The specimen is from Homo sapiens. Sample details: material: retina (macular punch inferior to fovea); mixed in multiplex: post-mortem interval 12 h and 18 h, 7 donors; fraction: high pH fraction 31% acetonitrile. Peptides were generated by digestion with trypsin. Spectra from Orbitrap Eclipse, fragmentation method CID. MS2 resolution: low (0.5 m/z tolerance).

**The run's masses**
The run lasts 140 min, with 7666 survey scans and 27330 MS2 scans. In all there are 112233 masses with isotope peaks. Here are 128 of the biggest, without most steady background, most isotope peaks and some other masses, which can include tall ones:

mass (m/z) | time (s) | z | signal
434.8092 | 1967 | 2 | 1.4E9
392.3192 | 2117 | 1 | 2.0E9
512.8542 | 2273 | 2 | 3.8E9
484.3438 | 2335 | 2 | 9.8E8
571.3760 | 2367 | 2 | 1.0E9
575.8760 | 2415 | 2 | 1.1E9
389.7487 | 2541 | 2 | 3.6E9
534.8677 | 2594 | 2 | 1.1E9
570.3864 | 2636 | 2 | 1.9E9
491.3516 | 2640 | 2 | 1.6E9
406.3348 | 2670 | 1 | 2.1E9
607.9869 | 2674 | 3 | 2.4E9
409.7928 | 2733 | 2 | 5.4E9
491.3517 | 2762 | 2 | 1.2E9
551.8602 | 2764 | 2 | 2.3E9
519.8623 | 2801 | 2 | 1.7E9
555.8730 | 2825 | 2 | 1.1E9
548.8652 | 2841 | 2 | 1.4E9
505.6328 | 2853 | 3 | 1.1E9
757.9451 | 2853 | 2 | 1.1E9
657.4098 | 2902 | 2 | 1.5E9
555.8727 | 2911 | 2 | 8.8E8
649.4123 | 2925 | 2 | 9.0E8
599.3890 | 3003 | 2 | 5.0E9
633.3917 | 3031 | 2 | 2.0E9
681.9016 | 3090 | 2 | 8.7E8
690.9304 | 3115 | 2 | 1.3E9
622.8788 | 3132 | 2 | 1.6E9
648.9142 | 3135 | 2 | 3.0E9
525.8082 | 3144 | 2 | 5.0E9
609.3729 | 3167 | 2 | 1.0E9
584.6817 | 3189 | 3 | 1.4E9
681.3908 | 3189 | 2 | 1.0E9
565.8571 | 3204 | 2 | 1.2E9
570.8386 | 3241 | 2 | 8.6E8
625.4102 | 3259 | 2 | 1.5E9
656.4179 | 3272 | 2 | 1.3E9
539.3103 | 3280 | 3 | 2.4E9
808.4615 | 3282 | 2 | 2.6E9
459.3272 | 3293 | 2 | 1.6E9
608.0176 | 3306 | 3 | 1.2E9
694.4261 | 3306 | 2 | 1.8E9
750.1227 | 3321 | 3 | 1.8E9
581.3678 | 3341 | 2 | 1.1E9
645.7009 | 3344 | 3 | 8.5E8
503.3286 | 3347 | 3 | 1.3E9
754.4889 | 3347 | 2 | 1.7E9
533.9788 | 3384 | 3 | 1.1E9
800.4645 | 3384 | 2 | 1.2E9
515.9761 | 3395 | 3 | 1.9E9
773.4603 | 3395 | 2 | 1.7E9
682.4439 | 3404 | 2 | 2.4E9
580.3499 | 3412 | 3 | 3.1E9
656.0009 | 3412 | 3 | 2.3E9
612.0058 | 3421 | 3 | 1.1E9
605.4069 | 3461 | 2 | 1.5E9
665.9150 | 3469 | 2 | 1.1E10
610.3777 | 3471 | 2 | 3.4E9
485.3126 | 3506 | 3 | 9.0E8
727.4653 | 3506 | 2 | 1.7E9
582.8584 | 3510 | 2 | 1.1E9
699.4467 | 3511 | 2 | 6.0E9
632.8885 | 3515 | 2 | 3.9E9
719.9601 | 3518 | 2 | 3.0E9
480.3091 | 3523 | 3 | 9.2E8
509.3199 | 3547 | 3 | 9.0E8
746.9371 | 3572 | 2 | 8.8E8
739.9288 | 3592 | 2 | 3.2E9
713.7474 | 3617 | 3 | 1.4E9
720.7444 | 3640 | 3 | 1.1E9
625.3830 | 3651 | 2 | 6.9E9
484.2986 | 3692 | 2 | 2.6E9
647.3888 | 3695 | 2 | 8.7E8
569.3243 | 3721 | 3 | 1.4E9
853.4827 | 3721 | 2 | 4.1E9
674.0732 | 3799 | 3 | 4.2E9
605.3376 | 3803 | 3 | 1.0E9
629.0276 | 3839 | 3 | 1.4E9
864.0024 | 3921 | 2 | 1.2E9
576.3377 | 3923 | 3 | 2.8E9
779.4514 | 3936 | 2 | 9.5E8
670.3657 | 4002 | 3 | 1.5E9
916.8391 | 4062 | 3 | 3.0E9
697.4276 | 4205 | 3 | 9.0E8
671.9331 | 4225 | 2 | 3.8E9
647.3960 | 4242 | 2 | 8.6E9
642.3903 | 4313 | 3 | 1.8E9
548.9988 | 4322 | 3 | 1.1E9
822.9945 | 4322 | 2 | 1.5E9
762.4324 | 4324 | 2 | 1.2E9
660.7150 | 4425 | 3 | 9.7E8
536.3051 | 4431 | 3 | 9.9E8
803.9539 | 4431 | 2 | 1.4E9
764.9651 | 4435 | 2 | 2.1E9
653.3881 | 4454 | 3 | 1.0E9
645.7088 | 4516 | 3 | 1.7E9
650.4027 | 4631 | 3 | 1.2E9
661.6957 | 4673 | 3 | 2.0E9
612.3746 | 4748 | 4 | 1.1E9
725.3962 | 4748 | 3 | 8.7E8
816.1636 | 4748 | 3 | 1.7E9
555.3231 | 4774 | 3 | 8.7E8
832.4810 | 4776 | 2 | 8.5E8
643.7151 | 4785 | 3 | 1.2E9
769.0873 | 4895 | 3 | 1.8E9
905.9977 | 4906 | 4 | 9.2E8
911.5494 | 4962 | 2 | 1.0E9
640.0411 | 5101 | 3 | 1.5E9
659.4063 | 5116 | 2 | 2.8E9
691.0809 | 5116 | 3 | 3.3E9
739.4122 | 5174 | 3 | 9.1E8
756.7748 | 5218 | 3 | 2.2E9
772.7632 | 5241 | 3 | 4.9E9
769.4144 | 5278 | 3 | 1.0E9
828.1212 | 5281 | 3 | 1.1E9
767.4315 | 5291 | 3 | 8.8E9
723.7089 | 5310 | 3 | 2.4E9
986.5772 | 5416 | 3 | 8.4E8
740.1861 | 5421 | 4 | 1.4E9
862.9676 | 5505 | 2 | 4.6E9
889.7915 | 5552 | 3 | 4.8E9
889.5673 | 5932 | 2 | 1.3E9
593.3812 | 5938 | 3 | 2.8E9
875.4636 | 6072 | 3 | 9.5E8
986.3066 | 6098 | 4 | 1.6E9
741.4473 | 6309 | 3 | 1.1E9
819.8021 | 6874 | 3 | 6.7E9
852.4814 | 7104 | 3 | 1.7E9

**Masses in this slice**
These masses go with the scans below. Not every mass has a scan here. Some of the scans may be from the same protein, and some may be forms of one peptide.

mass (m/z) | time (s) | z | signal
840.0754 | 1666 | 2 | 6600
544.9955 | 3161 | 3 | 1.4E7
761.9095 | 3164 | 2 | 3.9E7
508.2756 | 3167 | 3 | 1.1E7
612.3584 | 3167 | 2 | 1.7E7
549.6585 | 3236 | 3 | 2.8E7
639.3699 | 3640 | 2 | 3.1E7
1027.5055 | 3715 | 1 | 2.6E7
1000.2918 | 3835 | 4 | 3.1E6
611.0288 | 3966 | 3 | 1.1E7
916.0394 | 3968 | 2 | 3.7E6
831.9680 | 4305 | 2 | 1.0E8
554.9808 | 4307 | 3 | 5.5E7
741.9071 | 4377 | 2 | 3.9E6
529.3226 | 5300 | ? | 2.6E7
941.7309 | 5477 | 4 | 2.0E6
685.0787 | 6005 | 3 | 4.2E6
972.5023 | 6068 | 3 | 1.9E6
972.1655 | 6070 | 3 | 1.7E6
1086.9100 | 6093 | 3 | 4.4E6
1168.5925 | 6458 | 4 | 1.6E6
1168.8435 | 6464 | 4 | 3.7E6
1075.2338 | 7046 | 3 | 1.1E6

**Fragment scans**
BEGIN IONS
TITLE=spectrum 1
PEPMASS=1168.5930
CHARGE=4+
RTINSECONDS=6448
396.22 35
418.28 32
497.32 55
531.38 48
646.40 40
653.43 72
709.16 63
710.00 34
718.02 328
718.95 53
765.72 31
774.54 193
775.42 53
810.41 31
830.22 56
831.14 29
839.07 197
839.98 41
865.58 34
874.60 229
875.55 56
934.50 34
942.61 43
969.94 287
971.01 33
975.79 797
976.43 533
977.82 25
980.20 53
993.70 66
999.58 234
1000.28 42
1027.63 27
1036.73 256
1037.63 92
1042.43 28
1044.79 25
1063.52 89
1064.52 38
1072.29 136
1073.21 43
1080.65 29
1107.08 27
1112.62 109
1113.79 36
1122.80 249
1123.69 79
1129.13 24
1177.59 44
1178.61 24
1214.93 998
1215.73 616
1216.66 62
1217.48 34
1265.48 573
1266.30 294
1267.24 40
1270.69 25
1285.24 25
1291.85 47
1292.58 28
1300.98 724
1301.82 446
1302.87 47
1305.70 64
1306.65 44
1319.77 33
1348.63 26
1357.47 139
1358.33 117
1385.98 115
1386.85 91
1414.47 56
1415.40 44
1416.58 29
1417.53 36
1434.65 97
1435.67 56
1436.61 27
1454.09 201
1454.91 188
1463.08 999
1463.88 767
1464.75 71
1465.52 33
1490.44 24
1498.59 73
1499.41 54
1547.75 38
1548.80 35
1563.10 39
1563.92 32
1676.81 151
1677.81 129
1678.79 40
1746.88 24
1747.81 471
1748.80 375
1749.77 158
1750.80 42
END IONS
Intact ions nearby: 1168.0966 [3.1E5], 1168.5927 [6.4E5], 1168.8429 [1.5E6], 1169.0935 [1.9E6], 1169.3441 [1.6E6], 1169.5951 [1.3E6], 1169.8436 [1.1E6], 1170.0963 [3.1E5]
Best candidate: (+304.21)-LLDQC(+57.02)ENQELEAPGGIATPPVYGQLLALYLLHNDM(+15.99)NNAR (confidence 98%)
From: COP9 signalosome complex subunit 8 (COPS8, Q99627)
Annotation: 418.28 -> b1 | 531.38 -> b2 | 646.40 -> b3 | 718.02 -> b9^2 | 774.54 -> b4 | 775.42 -> b4 13C | 839.07 -> b11^2 | 874.60 -> b12^2 | 934.50 -> b5 | 975.79 -> y27^3 | 999.58 -> y28^3 | 1036.73 -> b16^2 or y29-NH3^3 | 1063.52 -> b6 | 1064.52 -> b6 13C | 1072.29 -> b17^2 | 1177.59 -> b7 | 1178.61 -> b7 13C | 1214.93 -> y21^2 | 1265.48 -> y22^2 | 1300.98 -> y23^2 | 1305.70 -> b8 | 1306.65 -> b8 13C | 1357.47 -> y24^2 | 1385.98 -> y25^2 | 1414.47 -> y26^2 | 1434.65 -> b9 | 1435.67 -> b9 13C | 1454.09 -> y27-H2O^2 or y27-NH3^2 | 1463.08 -> y27^2 | 1547.75 -> b10 | 1548.80 -> b10 13C | 1563.10 -> y29^2 | 1676.81 -> b11 | 1677.81 -> b11 13C | 1747.81 -> b12 or y32^2

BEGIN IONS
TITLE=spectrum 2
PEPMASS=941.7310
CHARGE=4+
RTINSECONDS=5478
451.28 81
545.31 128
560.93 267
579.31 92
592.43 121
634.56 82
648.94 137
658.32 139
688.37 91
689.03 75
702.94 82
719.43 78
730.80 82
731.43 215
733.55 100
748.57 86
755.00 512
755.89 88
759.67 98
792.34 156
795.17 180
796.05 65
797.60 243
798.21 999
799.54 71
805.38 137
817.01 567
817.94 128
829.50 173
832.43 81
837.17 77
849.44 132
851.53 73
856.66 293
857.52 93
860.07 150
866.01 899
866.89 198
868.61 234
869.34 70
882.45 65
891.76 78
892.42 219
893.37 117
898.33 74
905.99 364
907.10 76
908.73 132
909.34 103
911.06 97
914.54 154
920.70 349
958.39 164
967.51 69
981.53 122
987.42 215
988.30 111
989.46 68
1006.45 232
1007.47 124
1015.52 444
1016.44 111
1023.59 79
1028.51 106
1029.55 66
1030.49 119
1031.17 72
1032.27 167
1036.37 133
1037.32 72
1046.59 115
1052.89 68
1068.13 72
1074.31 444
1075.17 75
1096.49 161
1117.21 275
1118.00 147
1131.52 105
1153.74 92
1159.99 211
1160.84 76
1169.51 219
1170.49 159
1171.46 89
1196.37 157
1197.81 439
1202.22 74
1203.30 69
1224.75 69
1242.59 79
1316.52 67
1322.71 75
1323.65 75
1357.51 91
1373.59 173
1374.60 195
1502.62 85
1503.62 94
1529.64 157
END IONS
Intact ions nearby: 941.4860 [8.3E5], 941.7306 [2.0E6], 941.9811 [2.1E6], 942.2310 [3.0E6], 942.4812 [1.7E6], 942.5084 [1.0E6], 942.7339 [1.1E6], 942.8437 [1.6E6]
Best candidate: (+304.21)-GNK(+304.21)PDFHLAM(+15.99)PTEQAEGFYNSFLEQLR (confidence 99%)
From: D-aminoacyl-tRNA deacylase 1 (DTD1, Q8TEA8)
Annotation: 545.31 -> y4 | 560.93 -> b5^2 | 634.56 -> b6^2 | 658.32 -> y5 | 702.94 -> b7^2 | 755.00 -> b15^3 | 759.67 -> b8^2 | 795.17 -> b9^2 | 798.21 -> b16^3 | 805.38 -> y6 | 817.01 -> b17^3 | 851.53 -> y14^2 | 866.01 -> b18^3 | 868.61 -> b10^2 | 892.42 -> y7 | 893.37 -> y7 13C | 920.70 -> y23^3 | 967.51 -> b12^2 | 987.42 -> b21^3 or b4-H2O | 1006.45 -> y8 | 1007.47 -> y8 13C | 1032.27 -> b13^2 | 1074.31 -> b23^3 | 1131.52 -> b15^2 | 1169.51 -> y9 | 1170.49 -> y9 13C | 1196.37 -> b16^2 | 1224.75 -> b17^2 | 1316.52 -> y10 | 1322.71 -> y22^2 | 1373.59 -> y11 | 1502.62 -> y12 | 1503.62 -> y12 13C

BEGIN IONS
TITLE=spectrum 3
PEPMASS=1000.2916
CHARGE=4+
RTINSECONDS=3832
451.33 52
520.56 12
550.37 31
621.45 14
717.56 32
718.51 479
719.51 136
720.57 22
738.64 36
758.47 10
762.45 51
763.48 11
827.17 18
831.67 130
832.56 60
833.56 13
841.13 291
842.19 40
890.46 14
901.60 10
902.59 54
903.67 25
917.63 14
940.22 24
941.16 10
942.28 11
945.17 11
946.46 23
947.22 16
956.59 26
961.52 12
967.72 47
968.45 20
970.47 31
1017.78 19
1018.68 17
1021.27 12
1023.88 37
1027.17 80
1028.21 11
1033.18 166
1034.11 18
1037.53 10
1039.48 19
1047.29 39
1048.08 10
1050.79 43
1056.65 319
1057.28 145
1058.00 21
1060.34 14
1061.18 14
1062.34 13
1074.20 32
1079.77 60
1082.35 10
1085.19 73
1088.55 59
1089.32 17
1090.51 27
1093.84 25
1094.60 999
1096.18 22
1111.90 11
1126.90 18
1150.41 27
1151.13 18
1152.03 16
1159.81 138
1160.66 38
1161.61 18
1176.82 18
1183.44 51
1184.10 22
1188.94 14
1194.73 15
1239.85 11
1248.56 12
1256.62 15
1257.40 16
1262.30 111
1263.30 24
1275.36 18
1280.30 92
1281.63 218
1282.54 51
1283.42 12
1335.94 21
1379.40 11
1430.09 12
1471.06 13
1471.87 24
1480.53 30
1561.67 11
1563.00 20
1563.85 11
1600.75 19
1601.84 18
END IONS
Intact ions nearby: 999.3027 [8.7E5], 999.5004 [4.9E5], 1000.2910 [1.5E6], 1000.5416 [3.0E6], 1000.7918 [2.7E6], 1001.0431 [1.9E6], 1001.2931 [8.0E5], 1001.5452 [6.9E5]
Best candidate: (+304.21)-LQTDQAEASK(+304.21)PTWGTQGDFSTTHALPAVK(+304.21) (confidence 99%)
From: Calcium-dependent secretion activator 1 (CADPS, Q9ULU8)
Annotation: 451.33 -> y1 | 550.37 -> y2 | 718.51 -> y4 | 719.51 -> y4 13C | 738.64 -> y11^2 | 762.45 -> b4 | 763.48 -> b4 13C | 831.67 -> y5 | 832.56 -> y5 13C | 841.13 -> b10^2 | 902.59 -> y6 | 903.67 -> y6 13C | 967.72 -> y16^2 | 1033.18 -> b13^2 or b23^3 | 1056.65 -> b24^3 | 1090.51 -> b7 | 1094.60 -> b25^3 | 1159.81 -> y19^2 | 1262.30 -> b18^2 | 1335.94 -> b19^2

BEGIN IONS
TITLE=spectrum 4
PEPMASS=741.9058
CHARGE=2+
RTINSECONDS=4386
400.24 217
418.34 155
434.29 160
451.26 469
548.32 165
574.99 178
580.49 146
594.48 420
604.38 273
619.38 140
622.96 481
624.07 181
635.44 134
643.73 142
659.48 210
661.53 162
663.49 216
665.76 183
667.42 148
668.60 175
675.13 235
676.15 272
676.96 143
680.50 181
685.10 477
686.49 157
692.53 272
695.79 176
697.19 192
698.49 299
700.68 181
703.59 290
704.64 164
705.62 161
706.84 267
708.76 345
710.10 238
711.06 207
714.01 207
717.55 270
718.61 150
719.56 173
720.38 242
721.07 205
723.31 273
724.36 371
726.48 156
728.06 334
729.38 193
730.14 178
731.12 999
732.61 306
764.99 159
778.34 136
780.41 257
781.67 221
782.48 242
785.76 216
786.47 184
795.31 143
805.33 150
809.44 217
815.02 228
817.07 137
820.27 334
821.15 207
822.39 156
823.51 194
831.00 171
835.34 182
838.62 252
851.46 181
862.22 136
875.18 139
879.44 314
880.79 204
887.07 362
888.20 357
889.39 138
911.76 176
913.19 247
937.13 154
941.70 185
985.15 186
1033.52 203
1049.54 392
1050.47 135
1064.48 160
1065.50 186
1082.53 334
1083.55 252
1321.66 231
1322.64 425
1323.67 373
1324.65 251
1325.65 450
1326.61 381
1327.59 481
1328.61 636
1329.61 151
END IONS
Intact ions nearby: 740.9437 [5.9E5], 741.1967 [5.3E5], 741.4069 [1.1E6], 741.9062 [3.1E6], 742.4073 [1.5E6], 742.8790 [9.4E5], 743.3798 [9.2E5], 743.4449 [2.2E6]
Best candidate: (+304.21)-EGIVGSWFGAR (confidence 90%)
From: G-protein coupled receptor-associated sorting protein 1 (GPRASP1, Q5JY77)
Annotation: 434.29 -> b1 | 604.38 -> b3 | 723.31 -> y6 | 732.61 -> precursor-H2O^2 | 780.41 -> y7 | 879.44 -> y8 | 1033.52 -> b7 | 1049.54 -> y10 | 1050.47 -> y10 13C

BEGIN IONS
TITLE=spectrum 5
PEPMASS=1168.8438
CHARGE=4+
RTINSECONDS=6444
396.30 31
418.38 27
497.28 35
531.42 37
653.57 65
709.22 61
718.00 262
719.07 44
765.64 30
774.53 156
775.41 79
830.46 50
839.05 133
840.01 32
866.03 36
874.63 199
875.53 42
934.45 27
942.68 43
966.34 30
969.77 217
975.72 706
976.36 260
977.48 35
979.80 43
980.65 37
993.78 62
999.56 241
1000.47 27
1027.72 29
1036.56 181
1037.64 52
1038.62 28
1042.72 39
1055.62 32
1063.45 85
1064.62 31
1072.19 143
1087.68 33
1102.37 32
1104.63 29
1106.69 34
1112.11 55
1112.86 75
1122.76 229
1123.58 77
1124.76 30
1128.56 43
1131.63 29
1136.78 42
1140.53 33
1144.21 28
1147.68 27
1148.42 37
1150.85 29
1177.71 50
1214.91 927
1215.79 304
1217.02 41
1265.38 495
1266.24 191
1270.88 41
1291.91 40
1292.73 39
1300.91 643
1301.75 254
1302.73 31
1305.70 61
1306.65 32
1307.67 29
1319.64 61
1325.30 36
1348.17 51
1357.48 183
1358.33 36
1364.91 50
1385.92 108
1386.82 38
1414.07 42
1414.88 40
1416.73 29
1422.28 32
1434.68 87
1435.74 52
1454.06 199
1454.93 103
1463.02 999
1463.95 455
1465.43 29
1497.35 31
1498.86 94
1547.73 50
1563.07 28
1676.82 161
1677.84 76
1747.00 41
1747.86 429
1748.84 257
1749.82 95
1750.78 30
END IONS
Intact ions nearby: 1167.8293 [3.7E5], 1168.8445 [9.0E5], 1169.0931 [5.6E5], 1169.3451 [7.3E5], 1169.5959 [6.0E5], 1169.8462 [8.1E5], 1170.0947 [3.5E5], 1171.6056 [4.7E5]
Best candidate: (+304.21)-LLDQC(+57.02)ENQELEAPGGIATPPVYGQLLALYLLHNDM(+15.99)NNAR at M+1 (confidence 85%); another sequence or form (confidence 15%)
From: COP9 signalosome complex subunit 8 (COPS8, Q99627)
Annotation: 418.38 -> b1 | 531.42 -> b2 | 718.00 -> b9^2 | 774.53 -> b4 | 775.41 -> b4 13C | 839.05 -> b11^2 | 874.63 -> b12^2 | 934.45 -> b5 | 975.72 -> y27^3 | 999.56 -> y28^3 | 1063.45 -> b6 | 1064.62 -> b6 13C | 1072.19 -> b17^2 | 1122.76 -> b18^2 | 1177.71 -> b7 | 1214.91 -> y21^2 | 1265.38 -> y22^2 | 1300.91 -> y23^2 | 1305.70 -> b8 | 1306.65 -> b8 13C | 1357.48 -> y24^2 | 1385.92 -> y25^2 | 1416.73 -> b9-H2O | 1434.68 -> b9 | 1435.74 -> b9 13C | 1454.06 -> y27-H2O^2 | 1463.02 -> y27^2 | 1547.73 -> b10 | 1676.82 -> b11 | 1677.84 -> b11 13C | 1747.86 -> b12 or y32^2

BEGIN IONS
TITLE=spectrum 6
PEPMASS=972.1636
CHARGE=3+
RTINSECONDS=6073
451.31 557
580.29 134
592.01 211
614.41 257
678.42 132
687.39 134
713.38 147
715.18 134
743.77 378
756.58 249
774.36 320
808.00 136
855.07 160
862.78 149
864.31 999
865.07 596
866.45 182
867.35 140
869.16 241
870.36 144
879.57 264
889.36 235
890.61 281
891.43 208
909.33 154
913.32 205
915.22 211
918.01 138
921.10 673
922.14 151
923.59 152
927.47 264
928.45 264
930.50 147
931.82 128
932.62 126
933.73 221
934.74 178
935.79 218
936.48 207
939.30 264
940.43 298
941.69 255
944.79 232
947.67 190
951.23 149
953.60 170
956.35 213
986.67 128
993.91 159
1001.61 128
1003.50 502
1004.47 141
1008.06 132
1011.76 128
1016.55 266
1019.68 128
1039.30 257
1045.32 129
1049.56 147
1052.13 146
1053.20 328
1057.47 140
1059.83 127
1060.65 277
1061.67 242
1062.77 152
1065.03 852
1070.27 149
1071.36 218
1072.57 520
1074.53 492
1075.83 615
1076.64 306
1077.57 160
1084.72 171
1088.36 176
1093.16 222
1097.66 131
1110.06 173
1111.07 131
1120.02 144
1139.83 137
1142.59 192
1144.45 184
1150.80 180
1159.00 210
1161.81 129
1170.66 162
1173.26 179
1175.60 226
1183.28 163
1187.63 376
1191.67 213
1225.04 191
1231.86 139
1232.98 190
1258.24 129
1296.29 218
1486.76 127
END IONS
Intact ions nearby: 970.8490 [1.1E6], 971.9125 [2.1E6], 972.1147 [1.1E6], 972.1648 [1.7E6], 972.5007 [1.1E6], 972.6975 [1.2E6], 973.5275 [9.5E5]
Best candidate: (+304.21)-METSGESFSLLQLIANDC(+57.02)YK(+304.21) (confidence 99%)
From: Intraflagellar transport protein 56 (IFT56, A0AVF1)
Annotation: 451.31 -> y1 | 614.41 -> y2 | 687.39 -> b10^2 | 743.77 -> b11^2 | 774.36 -> y3 | 808.00 -> b12^2 | 864.31 -> b13^2 | 889.36 -> y4 | 921.10 -> b14^2 | 1003.50 -> y5 | 1004.47 -> y5 13C | 1053.20 -> y15^2 | 1057.47 -> y6-NH3 | 1072.57 -> y16-H2O^2 | 1074.53 -> y6 | 1175.60 -> y18^2 | 1187.63 -> y7 | 1486.76 -> b11

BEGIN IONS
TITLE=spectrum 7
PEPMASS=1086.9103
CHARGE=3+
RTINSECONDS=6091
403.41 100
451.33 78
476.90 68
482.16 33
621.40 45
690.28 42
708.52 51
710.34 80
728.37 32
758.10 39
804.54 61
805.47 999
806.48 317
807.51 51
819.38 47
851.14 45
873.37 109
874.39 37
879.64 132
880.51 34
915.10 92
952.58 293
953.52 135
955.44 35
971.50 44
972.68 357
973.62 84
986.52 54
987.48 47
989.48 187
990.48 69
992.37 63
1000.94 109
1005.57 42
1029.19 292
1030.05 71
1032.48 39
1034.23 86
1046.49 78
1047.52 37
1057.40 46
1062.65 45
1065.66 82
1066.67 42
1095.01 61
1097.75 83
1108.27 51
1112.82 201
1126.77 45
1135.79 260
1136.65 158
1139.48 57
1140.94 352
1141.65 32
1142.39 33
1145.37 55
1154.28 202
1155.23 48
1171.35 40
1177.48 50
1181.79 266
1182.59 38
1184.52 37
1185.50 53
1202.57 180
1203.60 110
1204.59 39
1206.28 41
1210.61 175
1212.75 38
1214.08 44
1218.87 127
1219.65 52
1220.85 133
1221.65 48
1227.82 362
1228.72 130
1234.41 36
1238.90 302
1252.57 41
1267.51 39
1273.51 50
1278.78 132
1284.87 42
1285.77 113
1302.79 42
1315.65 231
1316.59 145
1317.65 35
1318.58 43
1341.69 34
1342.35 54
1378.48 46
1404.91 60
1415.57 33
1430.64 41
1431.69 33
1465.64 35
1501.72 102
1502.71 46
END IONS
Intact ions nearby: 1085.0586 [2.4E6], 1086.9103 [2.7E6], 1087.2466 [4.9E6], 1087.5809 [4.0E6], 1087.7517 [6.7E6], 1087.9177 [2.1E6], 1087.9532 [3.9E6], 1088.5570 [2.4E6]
Best candidate: YLQTALEGLGGVIDAGGETQGYLFPSGLK(+304.21) (confidence 99%)
From: Rod outer segment membrane protein 1 (ROM1, Q03395)
Annotation: 403.41 -> y5^2 | 451.33 -> y1 | 621.40 -> y3 | 690.28 -> b6 | 708.52 -> y4 | 805.47 -> y5 | 806.48 -> y5 13C | 819.38 -> b7 | 873.37 -> b18^2 | 879.64 -> y14^2 | 915.10 -> y15^2 | 952.58 -> y6 | 953.52 -> y6 13C | 971.50 -> b9-H2O | 972.68 -> y16^2 | 989.48 -> b9 | 990.48 -> b9 13C | 1029.19 -> y17^2 | 1046.49 -> b10 | 1047.52 -> b10 13C | 1065.66 -> y7 | 1066.67 -> y7 13C | 1097.75 -> b22^2 | 1135.79 -> y20^2 | 1154.28 -> b23^2 | 1202.57 -> b12 | 1203.60 -> b12 13C | 1210.61 -> y8-H2O | 1218.87 -> b24-H2O^2 | 1220.85 -> y22^2 | 1227.82 -> b24^2 | 1228.72 -> y8 | 1285.77 -> y9 | 1315.65 -> b13 | 1316.59 -> b13 13C | 1341.69 -> y24^2 | 1430.64 -> b14 | 1431.69 -> b14 13C | 1501.72 -> b15 | 1502.71 -> b15 13C

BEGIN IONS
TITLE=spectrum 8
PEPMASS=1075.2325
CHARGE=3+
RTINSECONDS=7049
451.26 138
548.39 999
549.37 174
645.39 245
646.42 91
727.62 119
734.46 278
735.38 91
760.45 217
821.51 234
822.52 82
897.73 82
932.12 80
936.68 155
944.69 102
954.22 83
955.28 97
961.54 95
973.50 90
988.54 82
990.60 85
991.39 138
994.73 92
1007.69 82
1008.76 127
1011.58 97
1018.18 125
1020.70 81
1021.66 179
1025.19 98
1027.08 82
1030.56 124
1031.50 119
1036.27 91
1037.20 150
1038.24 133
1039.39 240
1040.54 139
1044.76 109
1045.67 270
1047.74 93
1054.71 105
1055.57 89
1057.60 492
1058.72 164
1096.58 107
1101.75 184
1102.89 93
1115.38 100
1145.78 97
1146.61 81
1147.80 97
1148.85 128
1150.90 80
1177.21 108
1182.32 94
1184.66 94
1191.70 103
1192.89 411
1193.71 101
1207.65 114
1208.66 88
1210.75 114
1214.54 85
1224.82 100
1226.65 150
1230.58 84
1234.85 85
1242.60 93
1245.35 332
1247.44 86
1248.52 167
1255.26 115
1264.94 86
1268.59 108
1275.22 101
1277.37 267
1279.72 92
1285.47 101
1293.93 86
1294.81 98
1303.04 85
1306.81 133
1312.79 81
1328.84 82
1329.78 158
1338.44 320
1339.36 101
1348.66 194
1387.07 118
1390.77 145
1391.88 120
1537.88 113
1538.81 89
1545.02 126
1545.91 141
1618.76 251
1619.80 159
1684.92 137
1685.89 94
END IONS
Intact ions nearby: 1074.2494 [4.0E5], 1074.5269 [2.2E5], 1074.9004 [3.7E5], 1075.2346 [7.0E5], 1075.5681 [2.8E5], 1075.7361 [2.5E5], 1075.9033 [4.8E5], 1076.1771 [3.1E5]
Best candidate: (+304.21)-GIAVDPTVGYLFFSDWESLSGEPK(+304.21) at M+1 (confidence 99%)
From: Low-density lipoprotein receptor-related protein 2 (LRP2, P98164)
Annotation: 451.26 -> y1 | 548.39 -> y2 | 549.37 -> y2 13C | 645.39 -> b4 | 646.42 -> b4 13C | 734.46 -> y4 | 735.38 -> y4 13C | 760.45 -> b5 | 821.51 -> y5 | 822.52 -> y5 13C | 973.50 -> y14^2 | 1021.66 -> y7 | 1037.20 -> b16^2 | 1057.60 -> b8 | 1058.72 -> b8 13C | 1096.58 -> b9-H2O | 1101.75 -> b17^2 | 1192.89 -> b19-H2O^2 | 1245.35 -> b20^2 | 1338.44 -> b22^2 | 1390.77 -> b11 | 1391.88 -> b11 13C | 1537.88 -> b12 | 1538.81 -> y11 | 1684.92 -> b13

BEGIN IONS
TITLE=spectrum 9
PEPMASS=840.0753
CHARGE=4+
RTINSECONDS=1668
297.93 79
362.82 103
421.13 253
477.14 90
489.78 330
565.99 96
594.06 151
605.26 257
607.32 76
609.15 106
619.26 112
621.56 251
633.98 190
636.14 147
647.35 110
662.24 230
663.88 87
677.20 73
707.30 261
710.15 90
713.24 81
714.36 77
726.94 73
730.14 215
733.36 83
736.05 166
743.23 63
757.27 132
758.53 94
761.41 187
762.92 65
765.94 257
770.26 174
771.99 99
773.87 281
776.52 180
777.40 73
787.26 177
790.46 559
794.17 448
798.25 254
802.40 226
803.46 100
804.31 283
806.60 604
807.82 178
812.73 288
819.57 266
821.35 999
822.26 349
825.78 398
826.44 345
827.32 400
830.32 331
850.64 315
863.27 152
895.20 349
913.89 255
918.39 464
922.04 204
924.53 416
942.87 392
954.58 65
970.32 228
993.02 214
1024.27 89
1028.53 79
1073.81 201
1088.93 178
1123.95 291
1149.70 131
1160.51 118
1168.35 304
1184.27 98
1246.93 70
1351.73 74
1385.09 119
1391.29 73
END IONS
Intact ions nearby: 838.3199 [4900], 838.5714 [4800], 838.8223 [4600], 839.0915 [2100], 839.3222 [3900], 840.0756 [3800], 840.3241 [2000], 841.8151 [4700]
Best candidate: unknown

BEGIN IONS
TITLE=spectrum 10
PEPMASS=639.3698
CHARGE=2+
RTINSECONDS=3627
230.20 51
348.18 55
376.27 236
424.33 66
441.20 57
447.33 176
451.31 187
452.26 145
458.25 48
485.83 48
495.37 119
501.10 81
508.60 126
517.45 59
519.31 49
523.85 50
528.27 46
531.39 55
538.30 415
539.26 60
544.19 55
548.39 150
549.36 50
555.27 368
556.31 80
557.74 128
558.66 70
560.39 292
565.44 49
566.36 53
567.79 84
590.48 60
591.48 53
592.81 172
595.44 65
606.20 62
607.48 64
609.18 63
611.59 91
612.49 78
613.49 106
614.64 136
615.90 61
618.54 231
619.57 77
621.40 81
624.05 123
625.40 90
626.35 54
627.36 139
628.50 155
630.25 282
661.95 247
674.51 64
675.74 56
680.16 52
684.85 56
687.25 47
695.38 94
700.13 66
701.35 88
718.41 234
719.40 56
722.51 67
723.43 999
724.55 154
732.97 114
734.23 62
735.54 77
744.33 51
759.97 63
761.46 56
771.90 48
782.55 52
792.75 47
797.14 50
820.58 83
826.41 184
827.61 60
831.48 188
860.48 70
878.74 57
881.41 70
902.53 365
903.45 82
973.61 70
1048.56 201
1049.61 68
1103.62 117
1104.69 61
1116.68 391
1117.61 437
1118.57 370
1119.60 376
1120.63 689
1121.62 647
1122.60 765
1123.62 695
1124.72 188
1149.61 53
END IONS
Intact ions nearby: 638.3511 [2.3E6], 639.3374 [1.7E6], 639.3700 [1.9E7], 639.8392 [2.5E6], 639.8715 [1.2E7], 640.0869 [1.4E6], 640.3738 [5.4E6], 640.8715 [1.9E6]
Best candidate: (+304.21)-AALYPPWR (confidence 99%)
From: Rod outer segment membrane protein 1 (ROM1, Q03395)
Annotation: 348.18 -> a1 | 376.27 -> b1 | 441.20 -> y3-NH3 | 447.33 -> b2 | 458.25 -> y3 | 538.30 -> y4-NH3 | 539.26 -> y4-NH3 13C | 555.27 -> y4 | 556.31 -> y4 13C | 560.39 -> b3 | 630.25 -> precursor-H2O^2 | 701.35 -> y5-NH3 | 718.41 -> y5 | 719.40 -> y5 13C | 723.43 -> b4 | 724.55 -> b4 13C | 820.58 -> b5 | 831.48 -> y6 | 902.53 -> y7 | 903.45 -> y7 13C | 1103.62 -> b7 | 1104.69 -> b7 13C

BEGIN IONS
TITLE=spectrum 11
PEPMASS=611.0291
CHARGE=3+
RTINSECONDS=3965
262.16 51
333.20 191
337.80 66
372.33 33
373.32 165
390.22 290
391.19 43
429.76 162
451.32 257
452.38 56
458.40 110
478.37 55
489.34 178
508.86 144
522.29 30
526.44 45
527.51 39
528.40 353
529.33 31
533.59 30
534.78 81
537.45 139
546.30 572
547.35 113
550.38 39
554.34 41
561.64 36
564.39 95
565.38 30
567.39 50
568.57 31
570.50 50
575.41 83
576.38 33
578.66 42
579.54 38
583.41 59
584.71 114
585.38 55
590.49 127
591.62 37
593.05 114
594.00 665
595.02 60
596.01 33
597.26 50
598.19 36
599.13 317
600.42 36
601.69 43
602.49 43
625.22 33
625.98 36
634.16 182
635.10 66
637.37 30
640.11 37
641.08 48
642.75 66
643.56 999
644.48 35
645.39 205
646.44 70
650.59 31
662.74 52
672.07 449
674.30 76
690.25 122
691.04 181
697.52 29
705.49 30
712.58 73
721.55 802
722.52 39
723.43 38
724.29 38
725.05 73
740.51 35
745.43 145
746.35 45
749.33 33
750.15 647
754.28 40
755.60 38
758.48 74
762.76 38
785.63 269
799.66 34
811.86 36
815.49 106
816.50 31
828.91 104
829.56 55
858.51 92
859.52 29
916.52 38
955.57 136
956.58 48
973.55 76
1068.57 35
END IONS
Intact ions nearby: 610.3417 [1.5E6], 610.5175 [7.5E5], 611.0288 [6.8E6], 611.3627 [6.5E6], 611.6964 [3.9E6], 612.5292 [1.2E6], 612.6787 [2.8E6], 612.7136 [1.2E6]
Best candidate: (+304.21)-AAGAVALGTGLVGVGASR (confidence 99%)
From: Rod outer segment membrane protein 1 (ROM1, Q03395)
Annotation: 262.16 -> y2 | 333.20 -> y3 | 373.32 -> b6^2 or y4-NH3 | 390.22 -> y4 | 391.19 -> y4 13C | 429.76 -> b7^2 | 489.34 -> y5 | 508.86 -> b9^2 | 528.40 -> b10-H2O^2 | 534.78 -> y12-H2O^2 | 537.45 -> b10^2 | 546.30 -> y6 | 547.35 -> y6 13C | 575.41 -> b4 | 576.38 -> b4 13C | 594.00 -> b11^2 | 643.56 -> b12^2 | 645.39 -> y7 | 672.07 -> b13^2 | 721.55 -> b14^2 | 745.43 -> b6 | 746.35 -> b6 13C | 750.15 -> b15^2 | 758.48 -> y8 | 785.63 -> b16^2 | 815.49 -> y9 | 816.50 -> y9 13C | 828.91 -> b17^2 | 858.51 -> b7 | 859.52 -> b7 13C | 916.52 -> y10 | 955.57 -> y11-H2O | 956.58 -> y11-H2O 13C | 973.55 -> y11

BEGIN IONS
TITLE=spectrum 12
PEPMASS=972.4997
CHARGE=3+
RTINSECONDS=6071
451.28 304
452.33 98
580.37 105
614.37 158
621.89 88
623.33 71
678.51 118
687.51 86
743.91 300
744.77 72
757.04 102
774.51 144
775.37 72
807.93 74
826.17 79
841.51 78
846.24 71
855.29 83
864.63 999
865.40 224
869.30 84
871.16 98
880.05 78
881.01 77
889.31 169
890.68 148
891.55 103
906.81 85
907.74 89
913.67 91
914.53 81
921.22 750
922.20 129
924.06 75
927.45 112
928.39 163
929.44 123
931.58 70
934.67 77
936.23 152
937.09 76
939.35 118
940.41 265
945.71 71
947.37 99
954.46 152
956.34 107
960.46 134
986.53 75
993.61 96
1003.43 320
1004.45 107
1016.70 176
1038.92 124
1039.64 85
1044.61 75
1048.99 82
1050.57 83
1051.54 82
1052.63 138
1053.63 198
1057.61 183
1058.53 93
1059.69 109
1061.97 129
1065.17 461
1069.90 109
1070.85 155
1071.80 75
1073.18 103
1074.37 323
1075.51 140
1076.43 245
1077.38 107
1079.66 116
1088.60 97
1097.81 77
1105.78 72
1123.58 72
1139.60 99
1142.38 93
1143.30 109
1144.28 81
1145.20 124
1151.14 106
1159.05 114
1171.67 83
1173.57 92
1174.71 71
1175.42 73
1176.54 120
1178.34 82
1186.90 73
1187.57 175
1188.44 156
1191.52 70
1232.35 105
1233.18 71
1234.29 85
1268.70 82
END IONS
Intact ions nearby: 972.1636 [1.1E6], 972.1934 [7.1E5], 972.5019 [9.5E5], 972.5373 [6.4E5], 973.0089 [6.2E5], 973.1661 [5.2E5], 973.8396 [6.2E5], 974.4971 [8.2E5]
Best candidate: (+304.21)-METSGESFSLLQLIANDC(+57.02)YK(+304.21) at M+1 (confidence 99%)
From: Intraflagellar transport protein 56 (IFT56, A0AVF1)
Annotation: 451.28 -> y1 | 452.33 -> y1 13C | 614.37 -> y2 | 687.51 -> b10^2 | 743.91 -> b11^2 | 774.51 -> y3 | 775.37 -> y3 13C | 807.93 -> b12^2 | 864.63 -> b13^2 | 889.31 -> y4 | 921.22 -> b14^2 | 939.35 -> b6 | 1003.43 -> y5 | 1004.45 -> y5 13C | 1074.37 -> y6 | 1075.51 -> y6 13C | 1151.14 -> b18^2 | 1173.57 -> b8 | 1174.71 -> b8 13C | 1187.57 -> y7 | 1188.44 -> y7 13C

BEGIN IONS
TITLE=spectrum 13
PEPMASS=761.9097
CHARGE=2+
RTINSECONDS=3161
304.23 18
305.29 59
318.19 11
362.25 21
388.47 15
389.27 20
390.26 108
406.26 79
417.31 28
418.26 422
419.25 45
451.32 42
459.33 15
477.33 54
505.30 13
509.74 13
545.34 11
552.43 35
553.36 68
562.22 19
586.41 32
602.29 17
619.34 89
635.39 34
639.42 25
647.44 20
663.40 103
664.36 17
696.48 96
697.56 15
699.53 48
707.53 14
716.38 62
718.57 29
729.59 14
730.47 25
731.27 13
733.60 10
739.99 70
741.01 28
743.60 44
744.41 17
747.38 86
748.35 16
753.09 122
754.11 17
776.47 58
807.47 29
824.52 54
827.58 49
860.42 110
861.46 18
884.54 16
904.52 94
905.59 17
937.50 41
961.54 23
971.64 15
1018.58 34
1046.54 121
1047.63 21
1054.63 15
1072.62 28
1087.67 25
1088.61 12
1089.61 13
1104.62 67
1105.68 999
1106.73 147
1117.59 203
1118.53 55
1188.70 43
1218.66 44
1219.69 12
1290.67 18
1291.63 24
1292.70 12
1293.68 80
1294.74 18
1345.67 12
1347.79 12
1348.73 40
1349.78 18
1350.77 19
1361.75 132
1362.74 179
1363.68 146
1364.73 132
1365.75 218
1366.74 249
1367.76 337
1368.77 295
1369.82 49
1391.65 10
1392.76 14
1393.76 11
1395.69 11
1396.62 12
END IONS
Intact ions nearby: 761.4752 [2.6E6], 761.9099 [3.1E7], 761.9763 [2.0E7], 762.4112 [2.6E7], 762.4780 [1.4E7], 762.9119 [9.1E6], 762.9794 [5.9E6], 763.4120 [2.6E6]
Best candidate: (+304.21)-TAWLQGGVAC(+57.02)R (confidence 99%)
From: Rod outer segment membrane protein 1 (ROM1, Q03395)
Annotation: 477.33 -> b2 | 619.34 -> y6 | 635.39 -> a3 | 663.40 -> b3 | 664.36 -> b3 13C | 747.38 -> y7 | 748.35 -> y7 13C | 753.09 -> precursor-H2O^2 | 776.47 -> b4 | 860.42 -> y8 | 861.46 -> y8 13C | 904.52 -> b5 | 905.59 -> b5 13C | 961.54 -> b6 | 1018.58 -> b7 | 1046.54 -> y9 | 1047.63 -> y9 13C | 1117.59 -> y10 | 1118.53 -> y10 13C | 1188.70 -> b9 | 1348.73 -> b10 | 1349.78 -> b10 13C

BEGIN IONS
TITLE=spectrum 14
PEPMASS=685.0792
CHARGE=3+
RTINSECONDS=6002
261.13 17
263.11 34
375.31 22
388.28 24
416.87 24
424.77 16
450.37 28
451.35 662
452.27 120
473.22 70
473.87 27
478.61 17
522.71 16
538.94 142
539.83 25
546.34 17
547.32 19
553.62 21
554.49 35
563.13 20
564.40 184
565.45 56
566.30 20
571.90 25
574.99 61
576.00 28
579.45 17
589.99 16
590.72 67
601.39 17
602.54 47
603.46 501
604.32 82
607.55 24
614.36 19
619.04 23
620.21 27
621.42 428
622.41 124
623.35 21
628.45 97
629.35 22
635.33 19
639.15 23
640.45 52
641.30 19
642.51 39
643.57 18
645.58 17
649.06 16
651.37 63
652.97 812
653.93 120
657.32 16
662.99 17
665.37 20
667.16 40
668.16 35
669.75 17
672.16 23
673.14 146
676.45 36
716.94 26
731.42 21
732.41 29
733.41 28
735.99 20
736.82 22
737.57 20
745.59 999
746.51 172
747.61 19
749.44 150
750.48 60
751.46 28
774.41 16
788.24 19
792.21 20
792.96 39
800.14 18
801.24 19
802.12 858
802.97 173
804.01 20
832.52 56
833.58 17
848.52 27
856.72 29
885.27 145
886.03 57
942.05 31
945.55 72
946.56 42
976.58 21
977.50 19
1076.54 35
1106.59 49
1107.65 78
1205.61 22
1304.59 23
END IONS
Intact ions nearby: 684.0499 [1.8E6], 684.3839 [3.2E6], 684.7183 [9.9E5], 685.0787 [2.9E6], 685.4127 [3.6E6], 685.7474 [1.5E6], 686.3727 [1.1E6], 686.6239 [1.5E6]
Best candidate: (+304.21)-SLEVVIMEVQGLK(+304.21) (confidence 99%)
From: Calcium-dependent secretion activator 1 (CADPS, Q9ULU8)
Annotation: 451.35 -> y1 | 452.27 -> y1 13C | 538.94 -> b7^2 | 564.40 -> y2 | 565.45 -> y2 13C | 603.46 -> b8^2 | 621.42 -> y3 | 622.41 -> y3 13C | 652.97 -> b9^2 | 716.94 -> b10^2 | 731.42 -> y4-H2O | 732.41 -> y4-NH3 | 745.59 -> b11^2 | 749.44 -> y4 | 750.48 -> y4 13C | 802.12 -> b12^2 | 832.52 -> b5 | 833.58 -> b5 13C | 848.52 -> y5 | 945.55 -> b6 | 946.56 -> b6 13C | 1076.54 -> b7 | 1205.61 -> b8

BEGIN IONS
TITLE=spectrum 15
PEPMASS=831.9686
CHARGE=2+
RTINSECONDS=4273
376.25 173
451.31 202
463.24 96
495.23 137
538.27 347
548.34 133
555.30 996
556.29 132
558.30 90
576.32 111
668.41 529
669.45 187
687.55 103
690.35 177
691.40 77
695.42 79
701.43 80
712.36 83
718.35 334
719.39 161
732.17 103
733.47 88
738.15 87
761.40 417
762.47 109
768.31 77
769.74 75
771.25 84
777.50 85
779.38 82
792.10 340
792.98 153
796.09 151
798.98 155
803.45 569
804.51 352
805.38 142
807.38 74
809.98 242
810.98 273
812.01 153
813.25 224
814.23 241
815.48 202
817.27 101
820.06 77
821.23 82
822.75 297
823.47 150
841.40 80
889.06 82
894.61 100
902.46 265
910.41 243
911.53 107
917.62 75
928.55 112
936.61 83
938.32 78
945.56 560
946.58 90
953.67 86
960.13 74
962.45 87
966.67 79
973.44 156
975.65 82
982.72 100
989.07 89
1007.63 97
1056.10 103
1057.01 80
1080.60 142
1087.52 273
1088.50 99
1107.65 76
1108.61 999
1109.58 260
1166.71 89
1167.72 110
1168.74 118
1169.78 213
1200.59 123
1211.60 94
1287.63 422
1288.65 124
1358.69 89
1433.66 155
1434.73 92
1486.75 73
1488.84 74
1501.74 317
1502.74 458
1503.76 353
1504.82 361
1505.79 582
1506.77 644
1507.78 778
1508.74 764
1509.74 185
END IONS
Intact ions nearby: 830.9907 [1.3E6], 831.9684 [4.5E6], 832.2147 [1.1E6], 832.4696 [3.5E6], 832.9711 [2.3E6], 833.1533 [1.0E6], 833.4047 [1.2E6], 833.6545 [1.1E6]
Against scan 10, this peptide measures about 385.20 Da heavier. Shared peaks include scan 10's b1, y4, y5 and y7. Shifted by that mass: scan 10's b3 to 945.56 (b7 here), b4 to 1108.61 (b8 here), b7 to 1488.84 (b11 here).
Best candidate: (+304.21)-ASLNAALYPPWR (confidence 99%)
From: Rod outer segment membrane protein 1 (ROM1, Q03395)
Annotation: 376.25 -> b1 | 463.24 -> b2 | 538.27 -> y4-NH3 | 548.34 -> a3 | 555.30 -> y4 | 556.29 -> y4 13C | 558.30 -> b3-H2O | 576.32 -> b3 | 690.35 -> b4 | 691.40 -> b4 13C | 718.35 -> y5 | 719.39 -> y5 13C | 733.47 -> a5 | 761.40 -> b5 | 762.47 -> b5 13C | 815.48 -> b6-NH3 | 902.46 -> y7 | 917.62 -> a7 | 928.55 -> b7-NH3 | 945.56 -> b7 | 946.58 -> b7 13C | 973.44 -> y8 | 1080.60 -> a8 | 1087.52 -> y9 | 1088.50 -> y9 13C | 1108.61 -> b8 | 1109.58 -> b8 13C | 1200.59 -> y10 | 1287.63 -> y11 | 1288.65 -> y11 13C | 1488.84 -> b11

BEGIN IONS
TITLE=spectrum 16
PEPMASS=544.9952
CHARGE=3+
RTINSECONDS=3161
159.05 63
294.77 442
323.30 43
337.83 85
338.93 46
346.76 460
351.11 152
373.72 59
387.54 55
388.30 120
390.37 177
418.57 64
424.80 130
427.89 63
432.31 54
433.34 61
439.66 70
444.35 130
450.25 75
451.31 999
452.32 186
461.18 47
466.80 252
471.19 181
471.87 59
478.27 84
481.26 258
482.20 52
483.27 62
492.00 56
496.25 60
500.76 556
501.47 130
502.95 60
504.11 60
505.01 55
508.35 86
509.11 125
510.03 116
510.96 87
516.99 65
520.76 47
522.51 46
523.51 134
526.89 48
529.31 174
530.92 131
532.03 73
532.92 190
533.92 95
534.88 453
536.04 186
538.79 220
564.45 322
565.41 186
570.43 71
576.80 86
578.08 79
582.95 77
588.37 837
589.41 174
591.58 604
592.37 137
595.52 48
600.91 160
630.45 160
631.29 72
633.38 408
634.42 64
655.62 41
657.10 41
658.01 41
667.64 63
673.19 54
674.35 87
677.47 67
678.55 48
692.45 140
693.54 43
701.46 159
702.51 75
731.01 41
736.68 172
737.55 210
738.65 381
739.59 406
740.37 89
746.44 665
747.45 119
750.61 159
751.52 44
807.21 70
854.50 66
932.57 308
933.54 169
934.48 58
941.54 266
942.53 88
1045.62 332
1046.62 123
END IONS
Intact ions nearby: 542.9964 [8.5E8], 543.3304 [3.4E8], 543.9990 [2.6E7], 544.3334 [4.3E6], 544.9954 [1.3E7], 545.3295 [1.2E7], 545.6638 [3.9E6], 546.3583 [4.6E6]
Best candidate: (+304.21)-QAEIWLHK(+304.21) (confidence 99%)
From: Elongation factor Ts, mitochondrial (TSFM, P43897)
Annotation: 159.05 -> imm(W) | 294.77 -> y2^2 | 373.72 -> b4^2 | 444.35 -> y4^2 | 451.31 -> y1 | 452.32 -> y1 13C | 466.80 -> b5^2 | 500.76 -> y5^2 | 523.51 -> b6^2 | 588.37 -> y2 | 589.41 -> y2 13C | 600.91 -> y7^2 | 633.38 -> b3 | 634.42 -> b3 13C | 701.46 -> y3 | 702.51 -> y3 13C | 746.44 -> b4 | 747.45 -> b4 13C | 932.57 -> b5 | 933.54 -> b5 13C | 1045.62 -> b6 | 1046.62 -> b6 13C

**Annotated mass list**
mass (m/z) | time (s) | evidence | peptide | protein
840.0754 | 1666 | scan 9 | unlabelled | -
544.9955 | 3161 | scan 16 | (+304.21)-QAEIWLHK(+304.21) | TSFM
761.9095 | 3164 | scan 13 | (+304.21)-TAWLQGGVAC(+57.02)R | ROM1
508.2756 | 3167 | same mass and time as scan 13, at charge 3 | (+304.21)-TAWLQGGVAC(+57.02)R | ROM1
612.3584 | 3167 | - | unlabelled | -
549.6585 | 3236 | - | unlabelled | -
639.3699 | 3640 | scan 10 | (+304.21)-AALYPPWR | ROM1
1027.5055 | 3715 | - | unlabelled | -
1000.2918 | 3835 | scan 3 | (+304.21)-LQTDQAEASK(+304.21)PTWGTQGDFSTTHALPAVK(+304.21) | CADPS
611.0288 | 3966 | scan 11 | (+304.21)-AAGAVALGTGLVGVGASR | ROM1
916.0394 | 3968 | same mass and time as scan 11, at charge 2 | (+304.21)-AAGAVALGTGLVGVGASR | ROM1
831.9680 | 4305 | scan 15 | (+304.21)-ASLNAALYPPWR | ROM1
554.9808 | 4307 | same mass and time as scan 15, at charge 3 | (+304.21)-ASLNAALYPPWR | ROM1
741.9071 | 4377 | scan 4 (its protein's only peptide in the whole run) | (+304.21)-EGIVGSWFGAR | GPRASP1 (rests on one peptide)
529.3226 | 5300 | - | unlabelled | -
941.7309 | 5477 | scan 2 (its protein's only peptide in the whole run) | (+304.21)-GNK(+304.21)PDFHLAM(+15.99)PTEQAEGFYNSFLEQLR | DTD1 (rests on one peptide)
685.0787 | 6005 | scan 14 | (+304.21)-SLEVVIMEVQGLK(+304.21) | CADPS
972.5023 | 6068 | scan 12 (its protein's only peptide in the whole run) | (+304.21)-METSGESFSLLQLIANDC(+57.02)YK(+304.21) at M+1 | IFT56 (rests on one peptide)
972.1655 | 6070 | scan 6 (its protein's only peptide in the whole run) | (+304.21)-METSGESFSLLQLIANDC(+57.02)YK(+304.21) | IFT56 (rests on one peptide)
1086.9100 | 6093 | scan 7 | YLQTALEGLGGVIDAGGETQGYLFPSGLK(+304.21) | ROM1
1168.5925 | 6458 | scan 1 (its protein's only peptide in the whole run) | (+304.21)-LLDQC(+57.02)ENQELEAPGGIATPPVYGQLLALYLLHNDM(+15.99)NNAR | COPS8 (rests on one peptide)
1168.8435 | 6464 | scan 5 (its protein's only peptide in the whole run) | (+304.21)-LLDQC(+57.02)ENQELEAPGGIATPPVYGQLLALYLLHNDM(+15.99)NNAR at M+1 | COPS8 (rests on one peptide)
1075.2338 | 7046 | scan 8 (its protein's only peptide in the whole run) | (+304.21)-GIAVDPTVGYLFFSDWESLSGEPK(+304.21) at M+1 | LRP2 (rests on one peptide)

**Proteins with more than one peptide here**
- Scans 3 and 14: 2 peptides of Calcium-dependent secretion activator 1 (CADPS, Q9ULU8). These scans cover residues 399-411 and 431-459 of its 1353 residues.
- Scans 7, 10, 11, 13 and 15: 5 peptides of Rod outer segment membrane protein 1 (ROM1, Q03395). These scans cover residues 68-97, 288-316 and 321-331 of its 351 residues.